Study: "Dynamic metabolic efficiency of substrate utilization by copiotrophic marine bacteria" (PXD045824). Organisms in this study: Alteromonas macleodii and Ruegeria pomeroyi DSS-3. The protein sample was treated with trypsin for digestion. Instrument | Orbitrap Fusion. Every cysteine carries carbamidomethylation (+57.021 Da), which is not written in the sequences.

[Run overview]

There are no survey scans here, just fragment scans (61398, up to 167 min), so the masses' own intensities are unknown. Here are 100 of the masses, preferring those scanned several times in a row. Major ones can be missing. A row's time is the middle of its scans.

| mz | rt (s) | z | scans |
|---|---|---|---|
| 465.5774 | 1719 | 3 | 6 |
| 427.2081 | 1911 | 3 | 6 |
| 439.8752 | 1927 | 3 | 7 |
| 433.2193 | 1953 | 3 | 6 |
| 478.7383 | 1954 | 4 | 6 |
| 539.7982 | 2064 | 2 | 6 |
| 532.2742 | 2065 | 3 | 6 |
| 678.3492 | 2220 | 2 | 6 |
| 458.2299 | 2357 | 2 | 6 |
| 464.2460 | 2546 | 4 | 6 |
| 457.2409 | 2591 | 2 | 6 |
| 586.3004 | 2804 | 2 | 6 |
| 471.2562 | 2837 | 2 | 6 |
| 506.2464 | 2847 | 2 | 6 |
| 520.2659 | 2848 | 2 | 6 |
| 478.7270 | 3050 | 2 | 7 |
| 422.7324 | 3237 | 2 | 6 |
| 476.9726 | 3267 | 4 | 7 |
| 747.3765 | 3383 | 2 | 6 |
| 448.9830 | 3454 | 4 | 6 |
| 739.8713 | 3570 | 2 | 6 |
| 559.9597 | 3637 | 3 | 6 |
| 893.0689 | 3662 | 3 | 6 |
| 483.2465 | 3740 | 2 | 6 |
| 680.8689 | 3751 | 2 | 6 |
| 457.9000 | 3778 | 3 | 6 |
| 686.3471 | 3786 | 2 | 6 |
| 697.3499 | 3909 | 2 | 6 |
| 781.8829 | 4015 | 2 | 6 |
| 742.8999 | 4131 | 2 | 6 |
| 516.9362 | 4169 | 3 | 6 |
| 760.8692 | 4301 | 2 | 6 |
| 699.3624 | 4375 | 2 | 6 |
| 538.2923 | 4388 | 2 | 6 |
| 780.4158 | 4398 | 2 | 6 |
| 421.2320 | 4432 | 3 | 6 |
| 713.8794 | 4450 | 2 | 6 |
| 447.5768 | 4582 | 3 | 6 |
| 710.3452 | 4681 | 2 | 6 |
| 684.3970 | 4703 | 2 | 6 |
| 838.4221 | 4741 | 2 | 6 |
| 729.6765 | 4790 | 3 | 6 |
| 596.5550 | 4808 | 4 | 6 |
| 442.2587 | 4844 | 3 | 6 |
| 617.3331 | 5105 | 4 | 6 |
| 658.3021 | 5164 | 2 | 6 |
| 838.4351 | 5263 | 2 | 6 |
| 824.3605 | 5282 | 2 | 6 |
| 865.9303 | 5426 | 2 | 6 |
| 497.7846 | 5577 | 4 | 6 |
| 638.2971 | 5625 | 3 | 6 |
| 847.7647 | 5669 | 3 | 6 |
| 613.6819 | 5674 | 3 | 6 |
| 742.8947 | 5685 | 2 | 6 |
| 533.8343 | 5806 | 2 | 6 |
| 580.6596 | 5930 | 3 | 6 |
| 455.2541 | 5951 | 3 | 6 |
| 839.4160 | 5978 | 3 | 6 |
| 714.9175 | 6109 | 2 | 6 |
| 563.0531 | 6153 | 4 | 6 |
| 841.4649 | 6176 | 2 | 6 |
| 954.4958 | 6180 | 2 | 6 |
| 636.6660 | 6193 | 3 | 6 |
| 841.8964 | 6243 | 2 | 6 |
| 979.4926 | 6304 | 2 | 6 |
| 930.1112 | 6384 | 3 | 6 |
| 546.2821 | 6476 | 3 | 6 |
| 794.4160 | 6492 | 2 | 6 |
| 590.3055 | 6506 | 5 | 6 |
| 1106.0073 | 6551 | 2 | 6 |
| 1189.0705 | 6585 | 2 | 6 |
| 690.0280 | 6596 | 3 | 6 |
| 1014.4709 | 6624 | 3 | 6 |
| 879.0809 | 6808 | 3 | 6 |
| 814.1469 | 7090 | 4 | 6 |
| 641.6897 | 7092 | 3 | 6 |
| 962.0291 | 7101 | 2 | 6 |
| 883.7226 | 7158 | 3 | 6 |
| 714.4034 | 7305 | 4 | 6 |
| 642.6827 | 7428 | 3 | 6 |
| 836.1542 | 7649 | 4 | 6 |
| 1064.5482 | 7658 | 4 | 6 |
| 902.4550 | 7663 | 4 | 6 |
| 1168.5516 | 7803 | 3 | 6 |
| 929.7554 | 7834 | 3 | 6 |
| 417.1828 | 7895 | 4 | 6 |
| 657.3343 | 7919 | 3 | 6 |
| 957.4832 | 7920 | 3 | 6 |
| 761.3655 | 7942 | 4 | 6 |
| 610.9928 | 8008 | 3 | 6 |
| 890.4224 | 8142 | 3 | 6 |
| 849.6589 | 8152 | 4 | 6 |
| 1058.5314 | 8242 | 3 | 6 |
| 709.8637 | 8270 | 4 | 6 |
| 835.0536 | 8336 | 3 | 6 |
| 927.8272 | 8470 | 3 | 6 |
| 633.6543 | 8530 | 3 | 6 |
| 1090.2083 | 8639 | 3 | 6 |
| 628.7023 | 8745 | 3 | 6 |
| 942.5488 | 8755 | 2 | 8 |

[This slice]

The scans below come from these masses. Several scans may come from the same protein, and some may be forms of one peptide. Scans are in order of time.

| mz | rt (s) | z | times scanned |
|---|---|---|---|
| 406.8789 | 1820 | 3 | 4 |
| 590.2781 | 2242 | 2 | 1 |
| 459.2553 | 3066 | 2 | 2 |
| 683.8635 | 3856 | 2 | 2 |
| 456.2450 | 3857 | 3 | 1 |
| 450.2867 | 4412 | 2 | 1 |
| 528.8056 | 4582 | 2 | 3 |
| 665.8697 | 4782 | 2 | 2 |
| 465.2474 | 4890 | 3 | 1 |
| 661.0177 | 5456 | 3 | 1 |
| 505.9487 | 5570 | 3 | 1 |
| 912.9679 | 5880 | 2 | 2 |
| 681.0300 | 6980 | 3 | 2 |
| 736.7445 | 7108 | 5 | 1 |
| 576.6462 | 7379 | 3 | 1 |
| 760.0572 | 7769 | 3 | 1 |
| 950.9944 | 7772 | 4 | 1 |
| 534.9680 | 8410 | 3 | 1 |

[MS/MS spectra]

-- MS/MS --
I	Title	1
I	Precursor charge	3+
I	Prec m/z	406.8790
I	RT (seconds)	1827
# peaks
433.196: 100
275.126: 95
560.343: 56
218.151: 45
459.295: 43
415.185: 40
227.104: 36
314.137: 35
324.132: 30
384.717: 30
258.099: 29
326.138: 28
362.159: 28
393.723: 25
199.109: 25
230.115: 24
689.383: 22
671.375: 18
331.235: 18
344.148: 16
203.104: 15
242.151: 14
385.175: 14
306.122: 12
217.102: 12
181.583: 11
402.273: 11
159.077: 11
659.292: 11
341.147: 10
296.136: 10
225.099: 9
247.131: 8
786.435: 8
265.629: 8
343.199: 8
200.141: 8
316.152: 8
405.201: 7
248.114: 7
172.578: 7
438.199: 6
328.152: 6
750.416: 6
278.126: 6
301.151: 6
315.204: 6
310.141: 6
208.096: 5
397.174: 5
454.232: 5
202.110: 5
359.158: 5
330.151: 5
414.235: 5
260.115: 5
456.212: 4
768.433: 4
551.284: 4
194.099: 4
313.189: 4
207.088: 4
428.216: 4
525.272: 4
Proposed peptide: HHSAPETGALAK 99%
Protein: RNA methyltransferase, TrmH family, group 3 (SPO1150, Q5LUA5)
Fragment matches: internal SA at 159.077 | b3-H2O++ at 172.578 | b3++ at 181.583 | internal PE-CO at 199.109 | y2-H2O at 200.141 | internal HS-H2O at 207.088 | b4-H2O++ at 208.096 | b4++ at 217.102 | y2 at 218.151 | internal HS at 225.099 | internal PE at 227.104 | internal TGA at 230.115 | internal GAL at 242.151 | a2 at 247.131 | b5++ at 265.629 | b2 at 275.126 | internal HSA-H2O at 278.126 | internal HSA at 296.136 | internal PET-H2O at 310.141 | internal GALA at 313.189 | internal PET at 328.152 | b6++ at 330.151 | y3 at 331.235 | internal TGAL at 343.199 | b3-H2O at 344.148 | internal ETGA at 359.158 | b3 at 362.159 | y8-H2O++ at 384.717 | internal SAPE at 385.175 | y8++ at 393.723 | y4 at 402.273 | a4 at 405.201 | b4-H2O at 415.185 | b4 at 433.196 | internal PETGA at 456.212 | y5 at 459.295 | y6 at 560.343 | b6 at 659.292 | y7-H2O at 671.375 | y7 at 689.383 | y8-H2O at 768.433 | y8 at 786.435

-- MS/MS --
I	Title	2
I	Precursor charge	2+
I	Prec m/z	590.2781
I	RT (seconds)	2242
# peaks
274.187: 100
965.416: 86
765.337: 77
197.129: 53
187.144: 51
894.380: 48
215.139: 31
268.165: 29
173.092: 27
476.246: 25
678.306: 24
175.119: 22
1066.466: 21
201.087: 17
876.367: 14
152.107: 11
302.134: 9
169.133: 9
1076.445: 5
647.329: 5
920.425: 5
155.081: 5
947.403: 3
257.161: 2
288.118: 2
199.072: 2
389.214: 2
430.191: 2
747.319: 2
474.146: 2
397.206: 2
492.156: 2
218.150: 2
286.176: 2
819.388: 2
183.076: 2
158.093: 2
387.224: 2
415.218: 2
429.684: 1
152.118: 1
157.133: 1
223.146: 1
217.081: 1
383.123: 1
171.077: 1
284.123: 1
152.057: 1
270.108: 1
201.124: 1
Proposed peptide: LTAESSDSDVR 99%
Protein: Benzoyl-CoA 2,3-epoxidase subunit BoxA (boxA, A0A850LKA8)
Fragment matches: internal TA-H2O at 155.081 | y1-NH3 at 158.093 | internal TA at 173.092 | y1 at 175.119 | internal AE-H2O at 183.076 | a2 at 187.144 | b2-H2O at 197.129 | internal ES-H2O at 199.072 | internal AE at 201.087 | b2 at 215.139 | internal ES at 217.081 | y2-NH3 at 257.161 | b3-H2O at 268.165 | internal AES-H2O at 270.108 | y2 at 274.187 | internal TAE-H2O at 284.123 | b3 at 286.176 | internal AES at 288.118 | internal TAE at 302.134 | a4 at 387.224 | y3 at 389.214 | b4-H2O at 397.206 | b4 at 415.218 | y4 at 476.246 | y6 at 678.306 | y7-H2O at 747.319 | y7 at 765.337 | y8-H2O at 876.367 | y8 at 894.380 | y9-H2O at 947.403 | y9 at 965.416 | y10 at 1066.466

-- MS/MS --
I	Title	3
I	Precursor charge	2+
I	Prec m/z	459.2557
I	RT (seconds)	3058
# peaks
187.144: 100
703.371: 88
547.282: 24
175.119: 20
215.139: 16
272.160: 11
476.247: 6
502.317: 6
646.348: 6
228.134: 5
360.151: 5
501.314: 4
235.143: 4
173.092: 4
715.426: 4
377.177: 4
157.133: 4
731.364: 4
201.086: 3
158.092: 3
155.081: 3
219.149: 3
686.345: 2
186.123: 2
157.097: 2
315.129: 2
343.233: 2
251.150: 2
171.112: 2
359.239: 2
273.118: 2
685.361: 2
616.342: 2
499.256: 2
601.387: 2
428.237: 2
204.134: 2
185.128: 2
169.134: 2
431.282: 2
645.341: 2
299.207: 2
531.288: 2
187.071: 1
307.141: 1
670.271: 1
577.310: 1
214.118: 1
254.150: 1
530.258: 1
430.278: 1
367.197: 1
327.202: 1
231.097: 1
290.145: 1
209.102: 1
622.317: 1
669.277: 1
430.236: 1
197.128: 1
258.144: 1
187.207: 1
Proposed peptide: TIGVAVSDR 99%
Protein: Putative pre-16S rRNA nuclease (SPO2350, Q5LQY2)
Fragment matches: internal GV at 157.097 | y1-NH3 at 158.092 | internal IG at 171.112 | y1 at 175.119 | a2 at 187.144 | b2-H2O at 197.128 | b2 at 215.139 | internal GVA at 228.134 | b3-H2O at 254.150 | internal AVS at 258.144 | b3 at 272.160 | y2-NH3 at 273.118 | y2 at 290.145 | internal GVAV at 327.202 | y3-NH3 at 360.151 | y3 at 377.177 | y4 at 476.247 | y5-NH3 at 530.258 | y5 at 547.282 | y6 at 646.348 | y7-H2O at 685.361 | y7-NH3 at 686.345 | y7 at 703.371
Further peaks fit a co-eluting peptide: AENVAAAIR/2 at m/z 457.76, with b2 at 201.086 | b3 at 315.129 | y3 at 359.239 | y4 at 430.278 | y5 at 501.314

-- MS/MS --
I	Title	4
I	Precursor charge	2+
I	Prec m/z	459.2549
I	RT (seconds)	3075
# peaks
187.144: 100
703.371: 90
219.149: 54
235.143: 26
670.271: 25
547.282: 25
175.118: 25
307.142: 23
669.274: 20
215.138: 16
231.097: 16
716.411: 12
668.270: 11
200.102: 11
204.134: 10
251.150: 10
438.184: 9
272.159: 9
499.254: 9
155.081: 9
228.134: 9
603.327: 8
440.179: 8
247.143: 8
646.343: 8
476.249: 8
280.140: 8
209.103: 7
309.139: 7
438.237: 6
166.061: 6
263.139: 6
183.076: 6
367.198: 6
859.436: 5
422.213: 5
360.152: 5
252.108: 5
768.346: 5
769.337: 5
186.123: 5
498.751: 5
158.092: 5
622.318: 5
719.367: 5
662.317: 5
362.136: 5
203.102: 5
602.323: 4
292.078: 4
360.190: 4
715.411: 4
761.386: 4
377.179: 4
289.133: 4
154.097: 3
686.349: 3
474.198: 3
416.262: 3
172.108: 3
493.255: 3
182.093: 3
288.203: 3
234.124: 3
The same precursor as scan 3 and at about the same time. Recurring here: scan 3's b2, b3, y1, y3, y4, y5, y6 and y7.
Proposed peptide: TIGVAVSDR 99%
Protein: Putative pre-16S rRNA nuclease (SPO2350, Q5LQY2)
Fragment matches: y1-NH3 at 158.092 | y1 at 175.118 | a2 at 187.144 | b2 at 215.138 | internal GVA at 228.134 | b3 at 272.159 | y3-NH3 at 360.152 | y3 at 377.179 | y4 at 476.249 | y5 at 547.282 | y6 at 646.343 | y7-NH3 at 686.349 | y7 at 703.371

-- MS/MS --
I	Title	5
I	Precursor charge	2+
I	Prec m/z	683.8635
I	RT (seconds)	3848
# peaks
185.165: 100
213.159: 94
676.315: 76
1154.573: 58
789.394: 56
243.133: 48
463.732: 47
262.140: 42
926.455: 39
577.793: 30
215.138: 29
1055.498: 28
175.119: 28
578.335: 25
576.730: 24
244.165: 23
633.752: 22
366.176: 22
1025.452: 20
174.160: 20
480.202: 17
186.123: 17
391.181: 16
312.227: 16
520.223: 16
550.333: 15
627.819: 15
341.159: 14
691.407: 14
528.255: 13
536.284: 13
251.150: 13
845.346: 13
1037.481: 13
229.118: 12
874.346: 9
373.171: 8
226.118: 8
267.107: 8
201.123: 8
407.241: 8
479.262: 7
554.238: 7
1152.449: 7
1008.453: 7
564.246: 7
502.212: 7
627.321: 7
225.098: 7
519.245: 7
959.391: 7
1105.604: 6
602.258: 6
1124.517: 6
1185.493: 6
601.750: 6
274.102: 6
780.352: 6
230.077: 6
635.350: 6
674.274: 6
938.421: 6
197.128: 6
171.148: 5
Proposed peptide: IVVEHLGVEEDK 99%
Protein: Acyl carrier protein (acpP, Q5LR57)
Fragment matches: a2 at 185.165 | internal VE-CO at 201.123 | b2 at 213.159 | internal VE at 229.118 | internal HL at 251.150 | y2 at 262.140 | internal EH at 267.107 | b3 at 312.227 | internal VEH at 366.176 | y3-H2O at 373.171 | y3 at 391.181 | internal HLGV at 407.241 | y8++ at 463.732 | internal VEHL at 479.262 | y4-H2O at 502.212 | y9-H2O++ at 519.245 | y4 at 520.223 | y9++ at 528.255 | a5 at 550.333 | y10++ at 577.793 | b5 at 578.335 | y5-NH3 at 602.258 | y11++ at 627.321 | y6 at 676.315 | b6 at 691.407 | y7 at 789.394 | y8 at 926.455 | y9-H2O at 1037.481 | y9 at 1055.498 | y10 at 1154.573

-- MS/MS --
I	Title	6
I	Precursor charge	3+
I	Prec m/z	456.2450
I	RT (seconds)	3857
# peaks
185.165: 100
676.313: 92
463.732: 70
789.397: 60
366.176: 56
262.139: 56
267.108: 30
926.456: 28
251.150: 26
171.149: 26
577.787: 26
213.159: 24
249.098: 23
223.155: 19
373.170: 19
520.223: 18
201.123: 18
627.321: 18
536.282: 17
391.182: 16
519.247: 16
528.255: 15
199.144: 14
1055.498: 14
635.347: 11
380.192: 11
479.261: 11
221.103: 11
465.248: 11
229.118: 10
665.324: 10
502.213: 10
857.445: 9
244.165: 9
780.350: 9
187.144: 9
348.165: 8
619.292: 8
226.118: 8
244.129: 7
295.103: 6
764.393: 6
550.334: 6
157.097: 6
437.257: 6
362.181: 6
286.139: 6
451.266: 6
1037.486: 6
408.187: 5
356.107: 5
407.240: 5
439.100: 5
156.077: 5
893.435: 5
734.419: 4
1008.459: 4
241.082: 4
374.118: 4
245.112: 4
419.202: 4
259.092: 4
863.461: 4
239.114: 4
Same neutral mass as scan 5, at another charge and at about the same time. Shared peaks include that scan's y6, y7, y8, y8++, y9, y9++, y10++ and y11++.
Proposed peptide: IVVEHLGVEEDK 99%
Protein: Acyl carrier protein (acpP, Q5LR57)
Fragment matches: internal GV at 157.097 | internal VV-CO at 171.149 | a2 at 185.165 | internal VV at 199.144 | internal VE-CO at 201.123 | b2 at 213.159 | internal HL-CO at 223.155 | internal VE at 229.118 | internal EH-CO at 239.114 | internal EE-H2O at 241.082 | y2-H2O at 244.129 | y2-NH3 at 245.112 | internal EH-H2O at 249.098 | internal HL at 251.150 | internal EE at 259.092 | y2 at 262.139 | internal EH at 267.108 | internal GVE at 286.139 | internal VEH-H2O at 348.165 | internal EED-H2O at 356.107 | internal EHL-H2O at 362.181 | internal VEH at 366.176 | y3-H2O at 373.170 | internal EED at 374.118 | internal EHL at 380.192 | y3 at 391.182 | internal HLGV at 407.240 | y8++ at 463.732 | internal VVEH at 465.248 | internal VEHL at 479.261 | y4-H2O at 502.213 | y9-H2O++ at 519.247 | y4 at 520.223 | y9++ at 528.255 | y10++ at 577.787 | y5 at 619.292 | y11++ at 627.321 | y6 at 676.313 | y7 at 789.397 | y8 at 926.456 | y9-H2O at 1037.486 | y9 at 1055.498

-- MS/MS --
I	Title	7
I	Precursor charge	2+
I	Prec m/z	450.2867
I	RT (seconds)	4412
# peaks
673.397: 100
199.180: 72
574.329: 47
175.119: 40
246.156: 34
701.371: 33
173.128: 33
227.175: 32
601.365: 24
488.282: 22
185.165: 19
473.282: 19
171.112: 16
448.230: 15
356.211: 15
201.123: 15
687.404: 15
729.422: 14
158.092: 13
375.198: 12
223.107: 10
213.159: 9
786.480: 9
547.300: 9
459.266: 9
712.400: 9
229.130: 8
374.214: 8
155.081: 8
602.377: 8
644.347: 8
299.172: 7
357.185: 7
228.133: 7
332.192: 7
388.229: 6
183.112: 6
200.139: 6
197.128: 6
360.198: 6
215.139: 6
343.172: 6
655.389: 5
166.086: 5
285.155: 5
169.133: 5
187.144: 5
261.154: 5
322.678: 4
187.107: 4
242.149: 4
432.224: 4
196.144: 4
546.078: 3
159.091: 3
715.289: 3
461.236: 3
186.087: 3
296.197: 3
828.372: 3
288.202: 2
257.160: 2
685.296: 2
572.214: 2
Proposed peptide: LIVTLNAR 99%
Protein: RNA methyltransferase, TrmH family, group 3 (SPO1150, Q5LUA5)
Fragment matches: y1-NH3 at 158.092 | y1 at 175.119 | internal IV-CO at 185.165 | internal NA at 186.087 | internal TL-CO at 187.144 | internal TL-H2O at 197.128 | a2 at 199.180 | internal LN-CO at 200.139 | internal IV at 213.159 | internal TL at 215.139 | b2 at 227.175 | internal LN at 228.133 | y2-NH3 at 229.130 | y2 at 246.156 | internal LNA at 299.172 | y3-NH3 at 343.172 | y3 at 360.198 | y4 at 473.282 | y5 at 574.329 | y6-H2O at 655.389 | y6 at 673.397 | y7 at 786.480
Further peaks fit a co-eluting peptide: SLGPVWSR/2 at m/z 451.25, with b2 at 201.123 | y3 at 448.230 | y4 at 547.300 | y5 at 644.347 | y6 at 701.371

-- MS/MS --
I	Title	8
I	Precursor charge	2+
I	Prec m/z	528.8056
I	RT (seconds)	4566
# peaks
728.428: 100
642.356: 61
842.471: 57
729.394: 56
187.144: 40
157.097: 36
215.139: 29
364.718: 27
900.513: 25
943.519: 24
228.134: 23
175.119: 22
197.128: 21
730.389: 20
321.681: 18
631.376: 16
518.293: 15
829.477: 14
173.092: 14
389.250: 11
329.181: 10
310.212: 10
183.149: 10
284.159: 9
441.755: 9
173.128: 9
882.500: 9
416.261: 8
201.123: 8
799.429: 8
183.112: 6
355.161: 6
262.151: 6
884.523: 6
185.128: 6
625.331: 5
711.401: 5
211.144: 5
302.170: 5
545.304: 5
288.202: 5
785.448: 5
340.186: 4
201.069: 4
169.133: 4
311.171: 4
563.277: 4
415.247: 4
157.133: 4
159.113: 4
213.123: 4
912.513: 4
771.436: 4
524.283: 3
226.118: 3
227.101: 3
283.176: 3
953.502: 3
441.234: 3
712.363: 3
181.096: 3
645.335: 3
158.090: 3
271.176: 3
Proposed peptide: GVATPLETIR 99%
Protein: Putative pre-16S rRNA nuclease (SPO2350, Q5LQY2)
Fragment matches: b2 at 157.097 | y1-NH3 at 158.090 | y1 at 175.119 | b3 at 228.134 | y2-NH3 at 271.176 | y2 at 288.202 | b4-H2O at 311.171 | b4 at 329.181 | internal PLE at 340.186 | y6++ at 364.718 | y3 at 389.250 | internal TPLE at 441.234 | y8-H2O++ at 441.755 | y4 at 518.293 | y5 at 631.376 | y6-NH3 at 711.401 | y6 at 728.428 | y7 at 829.477 | y8 at 900.513
Further peaks fit a co-eluting peptide: ITLSPEQLR/2 at m/z 528.81, with b2 at 215.139 | y3 at 416.261 | y4 at 545.304 | y5 at 642.356 | y7 at 842.471 | y8 at 943.519

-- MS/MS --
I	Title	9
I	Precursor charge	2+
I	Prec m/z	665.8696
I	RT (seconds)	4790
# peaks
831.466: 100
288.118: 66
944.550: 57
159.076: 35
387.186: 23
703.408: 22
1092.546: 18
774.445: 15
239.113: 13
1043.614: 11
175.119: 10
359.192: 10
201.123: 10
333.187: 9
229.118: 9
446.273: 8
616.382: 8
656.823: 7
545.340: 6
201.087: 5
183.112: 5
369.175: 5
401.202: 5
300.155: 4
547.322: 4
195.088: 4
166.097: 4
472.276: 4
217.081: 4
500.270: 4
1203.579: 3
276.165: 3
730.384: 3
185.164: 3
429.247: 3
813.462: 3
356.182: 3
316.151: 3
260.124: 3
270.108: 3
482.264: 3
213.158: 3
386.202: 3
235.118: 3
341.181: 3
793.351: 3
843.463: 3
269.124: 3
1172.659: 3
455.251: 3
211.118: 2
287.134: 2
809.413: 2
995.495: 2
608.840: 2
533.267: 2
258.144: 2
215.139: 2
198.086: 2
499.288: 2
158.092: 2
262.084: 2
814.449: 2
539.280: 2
Proposed peptide: SAEVLGASAVIGTR 99%
Protein: RNA methyltransferase, TrmH family, group 3 (SPO1150, Q5LUA5)
Fragment matches: y1-NH3 at 158.092 | b2 at 159.076 | y1 at 175.119 | internal VL-CO at 185.164 | internal AE at 201.087 | internal EV-CO at 201.123 | internal VL at 213.158 | internal EV at 229.118 | internal SAV at 258.144 | a3 at 260.124 | b3-H2O at 270.108 | y2 at 276.165 | internal GASA at 287.134 | b3 at 288.118 | internal AEV at 300.155 | y3 at 333.187 | a4 at 359.192 | b4-H2O at 369.175 | b4 at 387.186 | y4-NH3 at 429.247 | y4 at 446.273 | a5 at 472.276 | b5-H2O at 482.264 | b5 at 500.270 | b6-H2O at 539.280 | y5 at 545.340 | y6 at 616.382 | y7 at 703.408 | y8 at 774.445 | y9-H2O at 813.462 | y9 at 831.466 | y10 at 944.550 | y11 at 1043.614 | y12 at 1172.659

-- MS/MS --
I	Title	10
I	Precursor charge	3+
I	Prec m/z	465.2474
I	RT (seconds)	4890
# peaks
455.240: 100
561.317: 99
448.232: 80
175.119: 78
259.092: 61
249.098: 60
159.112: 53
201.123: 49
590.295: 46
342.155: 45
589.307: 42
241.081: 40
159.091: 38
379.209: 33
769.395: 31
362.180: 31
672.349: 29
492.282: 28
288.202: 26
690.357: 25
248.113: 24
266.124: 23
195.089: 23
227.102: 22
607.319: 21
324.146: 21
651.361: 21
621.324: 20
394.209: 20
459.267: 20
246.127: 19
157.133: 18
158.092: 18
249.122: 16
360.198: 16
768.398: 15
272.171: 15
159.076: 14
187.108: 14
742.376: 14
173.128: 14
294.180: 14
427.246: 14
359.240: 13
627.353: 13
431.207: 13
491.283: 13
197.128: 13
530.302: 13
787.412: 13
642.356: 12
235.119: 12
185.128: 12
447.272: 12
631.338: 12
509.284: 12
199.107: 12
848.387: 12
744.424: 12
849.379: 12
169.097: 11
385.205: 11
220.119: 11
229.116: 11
Proposed peptide: QHLIDPEICIR 99%
Protein: Benzoyl-CoA 2,3-epoxidase subunit BoxA (boxA, A0A850LKA8)
Fragment matches: y1-NH3 at 158.092 | y1 at 175.119 | internal PE-CO at 199.107 | internal PE at 227.102 | b2-H2O at 248.113 | b2-NH3 at 249.098 | b2 at 266.124 | y2 at 288.202 | b3-NH3 at 362.180 | b3 at 379.209 | y6-H2O++ at 385.205 | y6++ at 394.209 | y3-NH3 at 431.207 | y3 at 448.232 | y4 at 561.317 | b5-H2O at 589.307 | b5-NH3 at 590.295 | b5 at 607.319 | y5-H2O at 672.349 | y5 at 690.357 | y6-H2O at 769.395 | y6 at 787.412

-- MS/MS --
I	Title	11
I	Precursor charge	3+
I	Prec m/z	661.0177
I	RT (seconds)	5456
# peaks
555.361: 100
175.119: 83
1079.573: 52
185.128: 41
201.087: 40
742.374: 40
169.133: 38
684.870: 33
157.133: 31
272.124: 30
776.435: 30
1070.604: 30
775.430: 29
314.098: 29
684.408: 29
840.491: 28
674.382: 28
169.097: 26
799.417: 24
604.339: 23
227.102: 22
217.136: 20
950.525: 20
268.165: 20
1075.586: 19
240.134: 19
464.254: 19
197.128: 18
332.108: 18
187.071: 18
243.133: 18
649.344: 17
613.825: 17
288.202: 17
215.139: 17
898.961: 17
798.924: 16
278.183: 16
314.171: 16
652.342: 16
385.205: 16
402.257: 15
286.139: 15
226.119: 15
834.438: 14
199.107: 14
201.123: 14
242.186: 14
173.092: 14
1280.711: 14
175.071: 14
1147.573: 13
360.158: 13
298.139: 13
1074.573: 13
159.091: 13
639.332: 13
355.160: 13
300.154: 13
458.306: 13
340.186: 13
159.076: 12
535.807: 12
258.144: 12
Proposed peptide: LAEAIDAAGIEPELADARR 99%
Protein: RNA methyltransferase, TrmH family, group 3 (SPO1150, Q5LUA5)
Fragment matches: a2 at 157.133 | y1 at 175.119 | b2 at 185.128 | internal AEA at 272.124 | internal AID at 300.154 | b3 at 314.171 | internal IEP at 340.186 | b4 at 385.205 | y3 at 402.257 | y8++ at 464.254 | y11++ at 613.825 | y12++ at 649.344 | y13++ at 684.870 | y14++ at 742.374 | y15++ at 798.924 | y16++ at 834.438 | y17++ at 898.961
Further peaks fit a co-eluting peptide: DSEIEKPELTGVEPAVLR/3 at m/z 661.35, with y2 at 288.202 | b3 at 332.108 | y4 at 458.306 | y5 at 555.361 | y6 at 684.408 | y8 at 840.491

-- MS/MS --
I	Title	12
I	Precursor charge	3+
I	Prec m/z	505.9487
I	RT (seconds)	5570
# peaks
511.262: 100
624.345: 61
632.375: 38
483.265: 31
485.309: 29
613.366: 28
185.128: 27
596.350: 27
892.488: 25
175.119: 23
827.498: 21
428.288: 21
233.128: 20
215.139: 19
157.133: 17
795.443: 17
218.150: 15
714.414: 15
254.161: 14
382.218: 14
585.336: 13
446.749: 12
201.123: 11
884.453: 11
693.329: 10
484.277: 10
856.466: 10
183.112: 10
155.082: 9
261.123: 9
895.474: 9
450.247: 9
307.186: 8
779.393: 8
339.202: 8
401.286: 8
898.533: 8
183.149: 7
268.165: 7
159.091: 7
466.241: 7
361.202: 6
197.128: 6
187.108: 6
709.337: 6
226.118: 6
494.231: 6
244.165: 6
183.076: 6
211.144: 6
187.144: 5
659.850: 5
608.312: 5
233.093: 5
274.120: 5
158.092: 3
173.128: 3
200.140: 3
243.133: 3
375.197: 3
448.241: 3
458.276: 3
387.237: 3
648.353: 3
Proposed peptide: RPQELPYFGPLAK 99%
Protein: Benzoyl-CoA 2,3-epoxidase subunit BoxA (boxA, A0A850LKA8)
Fragment matches: internal GP at 155.082 | internal LA-CO at 157.133 | internal LP-CO at 183.149 | internal LA at 185.128 | y2-H2O at 200.140 | y2-NH3 at 201.123 | internal LP at 211.144 | internal EL-CO at 215.139 | y2 at 218.150 | internal PQ at 226.118 | internal PY-CO at 233.128 | internal EL at 243.133 | b2 at 254.161 | internal PY at 261.123 | internal GPL at 268.165 | internal GPLA at 339.202 | b6++ at 361.202 | b3 at 382.218 | y4 at 428.288 | y8++ at 446.749 | a4 at 483.265 | y5 at 485.309 | b4-NH3 at 494.231 | b4 at 511.262 | a5 at 596.350 | b5 at 624.345 | y6 at 632.375 | y7 at 795.443 | a7 at 856.466 | b7 at 884.453 | y8 at 892.488

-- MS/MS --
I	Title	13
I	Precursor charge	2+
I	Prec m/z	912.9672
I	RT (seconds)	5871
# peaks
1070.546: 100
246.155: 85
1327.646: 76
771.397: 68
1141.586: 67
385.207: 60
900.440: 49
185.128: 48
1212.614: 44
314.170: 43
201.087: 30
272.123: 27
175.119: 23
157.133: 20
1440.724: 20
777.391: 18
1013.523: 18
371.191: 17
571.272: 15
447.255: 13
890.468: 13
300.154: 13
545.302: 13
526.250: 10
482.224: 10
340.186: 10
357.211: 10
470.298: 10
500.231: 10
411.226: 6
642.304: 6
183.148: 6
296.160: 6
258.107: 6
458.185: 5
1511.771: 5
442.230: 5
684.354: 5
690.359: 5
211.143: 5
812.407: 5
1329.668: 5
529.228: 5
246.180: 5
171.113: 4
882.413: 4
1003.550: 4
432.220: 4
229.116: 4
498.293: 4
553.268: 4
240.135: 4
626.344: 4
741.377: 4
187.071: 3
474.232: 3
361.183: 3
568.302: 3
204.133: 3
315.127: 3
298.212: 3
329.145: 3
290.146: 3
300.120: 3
Compared with scan 11, this peptide measures about 156.11 Da lighter. Recurring here: scan 11's b2, b3, b4 and y1.
Proposed peptide: LAEAIDAAGIEPELADAR 99%
Protein: RNA methyltransferase, TrmH family, group 3 (SPO1150, Q5LUA5)
Fragment matches: a2 at 157.133 | internal GI at 171.113 | y1 at 175.119 | b2 at 185.128 | internal DA at 187.071 | internal AE at 201.087 | internal ID at 229.116 | y2 at 246.155 | internal DAA at 258.107 | internal AEA at 272.123 | b3-H2O at 296.160 | internal AID at 300.154 | b3 at 314.170 | internal DAAG at 315.127 | internal IEP at 340.186 | a4 at 357.211 | y3 at 361.183 | internal AIDA at 371.191 | b4 at 385.207 | internal PELA at 411.226 | y4 at 432.220 | a5 at 470.298 | b5 at 498.293 | internal PELAD at 526.250 | y5 at 545.302 | b7 at 684.354 | y7 at 771.397 | b9 at 812.407 | y8 at 900.440 | y9 at 1013.523 | y10 at 1070.546 | y11 at 1141.586 | y12 at 1212.614 | y13 at 1327.646 | y14 at 1440.724 | y15 at 1511.771

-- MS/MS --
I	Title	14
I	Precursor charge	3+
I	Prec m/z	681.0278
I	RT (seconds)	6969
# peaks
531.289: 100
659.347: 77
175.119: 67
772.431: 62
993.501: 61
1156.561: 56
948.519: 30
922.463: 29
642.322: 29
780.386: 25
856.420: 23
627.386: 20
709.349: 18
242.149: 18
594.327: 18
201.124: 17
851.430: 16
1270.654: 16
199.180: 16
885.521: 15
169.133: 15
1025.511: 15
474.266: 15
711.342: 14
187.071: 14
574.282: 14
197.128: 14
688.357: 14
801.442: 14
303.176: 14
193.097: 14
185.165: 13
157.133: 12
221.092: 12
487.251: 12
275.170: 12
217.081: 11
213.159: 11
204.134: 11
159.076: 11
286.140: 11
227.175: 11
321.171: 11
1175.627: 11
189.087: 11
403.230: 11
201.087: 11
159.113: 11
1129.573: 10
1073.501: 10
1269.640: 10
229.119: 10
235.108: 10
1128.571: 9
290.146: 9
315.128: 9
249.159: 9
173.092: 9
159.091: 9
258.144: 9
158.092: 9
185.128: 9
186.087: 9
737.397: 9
Proposed peptide: SEVIDHVAAAYILQGALDR 99%
Protein: Putative pre-16S rRNA nuclease (SPO2350, Q5LQY2)
Fragment matches: internal AL-CO at 157.133 | y1-NH3 at 158.092 | y1 at 175.119 | internal AL at 185.128 | internal VI-CO at 185.165 | internal QG at 186.087 | a2 at 189.087 | internal IL-CO at 199.180 | internal EV-CO at 201.124 | internal VI at 213.159 | b2 at 217.081 | internal IL at 227.175 | internal EV at 229.119 | internal AY at 235.108 | internal LQ at 242.149 | y2 at 290.146 | y6-H2O++ at 321.171 | y3 at 403.230 | y4 at 474.266 | y5 at 531.289 | y6-NH3 at 642.322 | y6 at 659.347 | y7 at 772.431 | b7 at 780.386 | b8 at 851.430 | y8 at 885.521 | b9 at 922.463 | b10 at 993.501 | a11 at 1128.571 | a11 isotope at 1129.573 | b11 at 1156.561 | b12 at 1269.640
Further peaks fit a co-eluting peptide: ADVTDKGTLDGLFDATFAGK/3 at m/z 681.34, with b2 at 187.071 | y2 at 204.134 | y3 at 275.170 | b3 at 286.140 | y6 at 594.327 | y7 at 709.349 | y8 at 856.420

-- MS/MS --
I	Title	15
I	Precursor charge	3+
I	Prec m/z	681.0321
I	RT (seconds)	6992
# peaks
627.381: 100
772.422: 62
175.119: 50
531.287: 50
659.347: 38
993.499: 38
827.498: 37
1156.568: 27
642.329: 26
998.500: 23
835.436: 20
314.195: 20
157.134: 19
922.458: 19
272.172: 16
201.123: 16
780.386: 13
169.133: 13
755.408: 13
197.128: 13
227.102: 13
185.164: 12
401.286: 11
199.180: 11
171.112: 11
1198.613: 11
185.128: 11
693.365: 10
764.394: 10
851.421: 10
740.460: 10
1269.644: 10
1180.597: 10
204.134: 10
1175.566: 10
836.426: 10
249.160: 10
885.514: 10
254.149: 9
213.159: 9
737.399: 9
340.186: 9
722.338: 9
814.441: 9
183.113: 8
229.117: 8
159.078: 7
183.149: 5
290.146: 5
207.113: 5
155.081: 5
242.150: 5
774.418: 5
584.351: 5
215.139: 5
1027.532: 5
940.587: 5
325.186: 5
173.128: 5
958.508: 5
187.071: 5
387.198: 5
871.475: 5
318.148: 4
Same precursor as scan 14 and at about the same time. Recurring here: scan 14's b10, b11, b12, y1, y2, y5, y6 and y8.
Proposed peptide: SEVIDHVAAAYILQGALDR 90%
Protein: Putative pre-16S rRNA nuclease (SPO2350, Q5LQY2)
Fragment matches: y1 at 175.119 | internal VAA at 242.150 | y2 at 290.146 | y5 at 531.287 | y6 at 659.347 | y7-NH3 at 755.408 | b7 at 780.386 | b8 at 851.421 | y8 at 885.514 | b9 at 922.458 | b10 at 993.499 | b11 at 1156.568 | b12 at 1269.644

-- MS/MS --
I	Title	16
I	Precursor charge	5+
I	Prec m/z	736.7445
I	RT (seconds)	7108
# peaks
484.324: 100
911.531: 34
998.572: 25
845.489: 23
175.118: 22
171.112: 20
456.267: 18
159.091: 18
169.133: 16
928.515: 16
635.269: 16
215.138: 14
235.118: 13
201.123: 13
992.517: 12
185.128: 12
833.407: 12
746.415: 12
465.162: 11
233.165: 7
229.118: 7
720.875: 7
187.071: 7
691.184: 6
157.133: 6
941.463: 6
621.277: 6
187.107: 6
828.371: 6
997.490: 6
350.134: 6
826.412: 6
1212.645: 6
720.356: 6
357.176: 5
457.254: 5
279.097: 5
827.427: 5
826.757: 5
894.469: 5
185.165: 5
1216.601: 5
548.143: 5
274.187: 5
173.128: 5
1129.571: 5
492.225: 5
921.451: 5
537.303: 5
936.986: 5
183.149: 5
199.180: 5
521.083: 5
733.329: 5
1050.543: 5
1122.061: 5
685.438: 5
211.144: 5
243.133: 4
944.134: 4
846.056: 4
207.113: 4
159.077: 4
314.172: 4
Proposed peptide: no confident match

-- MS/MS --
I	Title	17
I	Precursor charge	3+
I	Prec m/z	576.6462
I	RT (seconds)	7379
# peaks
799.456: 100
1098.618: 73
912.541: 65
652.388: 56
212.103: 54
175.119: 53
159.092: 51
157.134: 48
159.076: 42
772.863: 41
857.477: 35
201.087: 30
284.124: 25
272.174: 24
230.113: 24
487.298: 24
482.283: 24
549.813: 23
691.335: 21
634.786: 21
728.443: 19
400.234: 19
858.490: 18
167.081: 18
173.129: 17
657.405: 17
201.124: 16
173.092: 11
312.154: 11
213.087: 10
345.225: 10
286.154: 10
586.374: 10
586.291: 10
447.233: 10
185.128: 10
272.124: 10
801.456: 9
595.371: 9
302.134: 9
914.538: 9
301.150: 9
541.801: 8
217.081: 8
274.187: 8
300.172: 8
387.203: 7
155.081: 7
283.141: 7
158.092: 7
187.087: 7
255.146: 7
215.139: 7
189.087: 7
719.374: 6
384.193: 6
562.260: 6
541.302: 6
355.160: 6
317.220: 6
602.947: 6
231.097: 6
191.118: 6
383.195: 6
Proposed peptide: ASAAETVWLFGLHAVR 99%
Protein: RNA methyltransferase, TrmH family, group 3 (SPO1150, Q5LUA5)
Fragment matches: y1-NH3 at 158.092 | b2 at 159.076 | Imm-W at 159.092 | internal AE-CO at 173.092 | internal TV-CO at 173.129 | y1 at 175.119 | internal AE at 201.087 | internal TV at 201.124 | b3-H2O at 212.103 | internal ET-H2O at 213.087 | b3 at 230.113 | internal ET at 231.097 | internal AAE at 272.124 | internal WL-CO at 272.174 | y2 at 274.187 | b4-H2O at 283.141 | internal AET-H2O at 284.124 | internal VW at 286.154 | internal WL at 300.172 | b4 at 301.150 | internal AET at 302.134 | y3 at 345.225 | internal TVW at 387.203 | y7++ at 400.234 | y4 at 482.283 | y9-NH3++ at 541.302 | y9++ at 549.813 | y5 at 595.371 | y6 at 652.388 | y7 at 799.456 | y8 at 912.541 | y9 at 1098.618

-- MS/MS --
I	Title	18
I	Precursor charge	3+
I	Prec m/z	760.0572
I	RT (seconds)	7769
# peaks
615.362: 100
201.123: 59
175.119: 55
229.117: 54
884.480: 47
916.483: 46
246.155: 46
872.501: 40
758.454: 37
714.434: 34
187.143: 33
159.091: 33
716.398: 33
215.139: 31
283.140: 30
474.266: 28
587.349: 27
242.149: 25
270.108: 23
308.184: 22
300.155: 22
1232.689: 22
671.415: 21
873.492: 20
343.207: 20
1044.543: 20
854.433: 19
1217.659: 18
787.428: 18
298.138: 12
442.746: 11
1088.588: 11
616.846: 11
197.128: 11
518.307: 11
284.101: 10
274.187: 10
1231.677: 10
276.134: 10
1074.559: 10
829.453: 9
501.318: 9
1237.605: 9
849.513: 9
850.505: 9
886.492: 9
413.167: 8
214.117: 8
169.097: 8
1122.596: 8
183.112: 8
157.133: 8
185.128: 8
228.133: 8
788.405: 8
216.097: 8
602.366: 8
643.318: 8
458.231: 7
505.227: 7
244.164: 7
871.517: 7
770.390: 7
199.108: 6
Proposed peptide: IDAPGQSFVATFQSDVPPFVR 99%
Protein: Enterobactin synthase component D (SPO0846, Q5LV56)
Fragment matches: y1 at 175.119 | a2 at 201.123 | b2 at 229.117 | y2 at 274.187 | internal PGQ at 283.140 | b3 at 300.155 | y5++ at 308.184 | y4 at 518.307 | y5 at 615.362 | y6 at 714.434 | y7 at 829.453 | y8 at 916.483 | y9 at 1044.543

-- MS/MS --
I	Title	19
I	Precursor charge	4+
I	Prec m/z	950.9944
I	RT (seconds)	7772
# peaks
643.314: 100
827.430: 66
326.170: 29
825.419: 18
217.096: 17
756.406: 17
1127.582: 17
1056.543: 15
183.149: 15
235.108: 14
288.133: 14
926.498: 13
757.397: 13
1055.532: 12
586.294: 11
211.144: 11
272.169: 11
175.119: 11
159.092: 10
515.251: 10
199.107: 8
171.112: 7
Proposed peptide: FSAPIDPGSVHQGAALEVKPLNWGSLAEVAIGAENPR picked at isotope +3 50%; else FSAPIDPGSVHQGAALEVKPLN[+0.9840]WGSLAEVAIGAENPR picked at isotope +2 30%; else FSAPIDPGSVHQ[+0.9840]GAALEVKPLNWGSLAEVAIGAENPR picked at isotope +2 5%
A deamidated peptide is hard to tell from a heavier isotope of the unmodified one.
Protein: RNA methyltransferase, TrmH family, group 3 (SPO1150, Q5LUA5)
Fragment matches, assuming the first: Imm-W at 159.092 | internal VA at 171.112 | y1 at 175.119 | internal PI-CO at 183.149 | internal PI at 211.144 | b2-H2O at 217.096 | b2 at 235.108 | y2 at 272.169 | b3-H2O at 288.133 | internal PID at 326.170 | y4 at 515.251 | y5 at 586.294 | y6 at 643.314 | y7 at 756.406 | y8 at 827.430 | y9 at 926.498 | y10 at 1055.532 | y31+++ at 1056.543

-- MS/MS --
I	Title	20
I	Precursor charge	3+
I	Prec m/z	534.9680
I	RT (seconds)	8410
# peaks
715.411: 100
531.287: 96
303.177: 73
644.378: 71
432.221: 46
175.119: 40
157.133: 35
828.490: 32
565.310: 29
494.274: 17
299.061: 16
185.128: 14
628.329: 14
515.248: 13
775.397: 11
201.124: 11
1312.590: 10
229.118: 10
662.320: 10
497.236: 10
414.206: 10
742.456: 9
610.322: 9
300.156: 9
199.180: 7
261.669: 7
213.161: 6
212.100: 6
Proposed peptide: FGLDASALLAIVEQR 99%
Protein: Putative pre-16S rRNA nuclease (SPO2350, Q5LQY2)
Fragment matches: internal AL-CO at 157.133 | y1 at 175.119 | internal AL at 185.128 | internal LD-CO at 201.124 | internal IV at 213.161 | internal LD at 229.118 | internal LDA at 300.156 | y2 at 303.177 | y3-H2O at 414.206 | y3 at 432.221 | y4 at 531.287 | y5 at 644.378 | b7 at 662.320 | y6 at 715.411 | b8 at 775.397 | y7 at 828.490

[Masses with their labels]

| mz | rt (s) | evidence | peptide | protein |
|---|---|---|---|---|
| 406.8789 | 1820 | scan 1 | HHSAPETGALAK | RNA methyltransferase, TrmH family, group 3 (Q5LUA5) |
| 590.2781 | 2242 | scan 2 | LTAESSDSDVR | boxA |
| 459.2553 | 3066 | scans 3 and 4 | TIGVAVSDR | SPO2350 |
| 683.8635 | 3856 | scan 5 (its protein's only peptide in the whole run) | IVVEHLGVEEDK | acpP (rests on one peptide) |
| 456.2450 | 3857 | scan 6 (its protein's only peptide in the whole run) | IVVEHLGVEEDK | acpP (rests on one peptide) |
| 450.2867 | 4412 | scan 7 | LIVTLNAR | RNA methyltransferase, TrmH family, group 3 (Q5LUA5) |
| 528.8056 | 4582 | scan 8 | GVATPLETIR | SPO2350 |
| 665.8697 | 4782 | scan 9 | SAEVLGASAVIGTR | RNA methyltransferase, TrmH family, group 3 (Q5LUA5) |
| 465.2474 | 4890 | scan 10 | QHLIDPEICIR | boxA |
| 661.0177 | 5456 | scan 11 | LAEAIDAAGIEPELADARR | RNA methyltransferase, TrmH family, group 3 (Q5LUA5) |
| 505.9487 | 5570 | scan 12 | RPQELPYFGPLAK | boxA |
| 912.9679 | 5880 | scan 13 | LAEAIDAAGIEPELADAR | RNA methyltransferase, TrmH family, group 3 (Q5LUA5) |
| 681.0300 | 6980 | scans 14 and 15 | SEVIDHVAAAYILQGALDR | SPO2350 |
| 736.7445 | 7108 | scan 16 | unknown | - |
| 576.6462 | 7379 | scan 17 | ASAAETVWLFGLHAVR | RNA methyltransferase, TrmH family, group 3 (Q5LUA5) |
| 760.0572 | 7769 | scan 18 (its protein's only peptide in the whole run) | IDAPGQSFVATFQSDVPPFVR | Enterobactin synthase component D (Q5LV56) (rests on one peptide) |
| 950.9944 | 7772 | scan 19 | FSAPIDPGSVHQGAALEVKPLNWGSLAEVAIGAENPR picked at isotope +3 (uncertain) | RNA methyltransferase, TrmH family, group 3 (Q5LUA5) |
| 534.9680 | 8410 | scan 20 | FGLDASALLAIVEQR | SPO2350 |

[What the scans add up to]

- Scans 1, 7, 9, 11, 13, 17 and 19: 7 peptides of RNA methyltransferase, TrmH family, group 3 (SPO1150, Q5LUA5). These scans cover residues 16-31, 44-51, 54-109 and 128-153 of its 257 residues.
- Scans 2, 10 and 12: 3 peptides of Benzoyl-CoA 2,3-epoxidase subunit BoxA (boxA, A0A850LKA8). These scans cover residues 7-17, 145-155 and 292-304 of its 394 residues.
- Scans 3, 4, 8, 14, 15 and 20: 4 peptides of Putative pre-16S rRNA nuclease (SPO2350, Q5LQY2). These scans cover residues 28-36, 39-48, 52-66 and 132-150 of its 154 residues.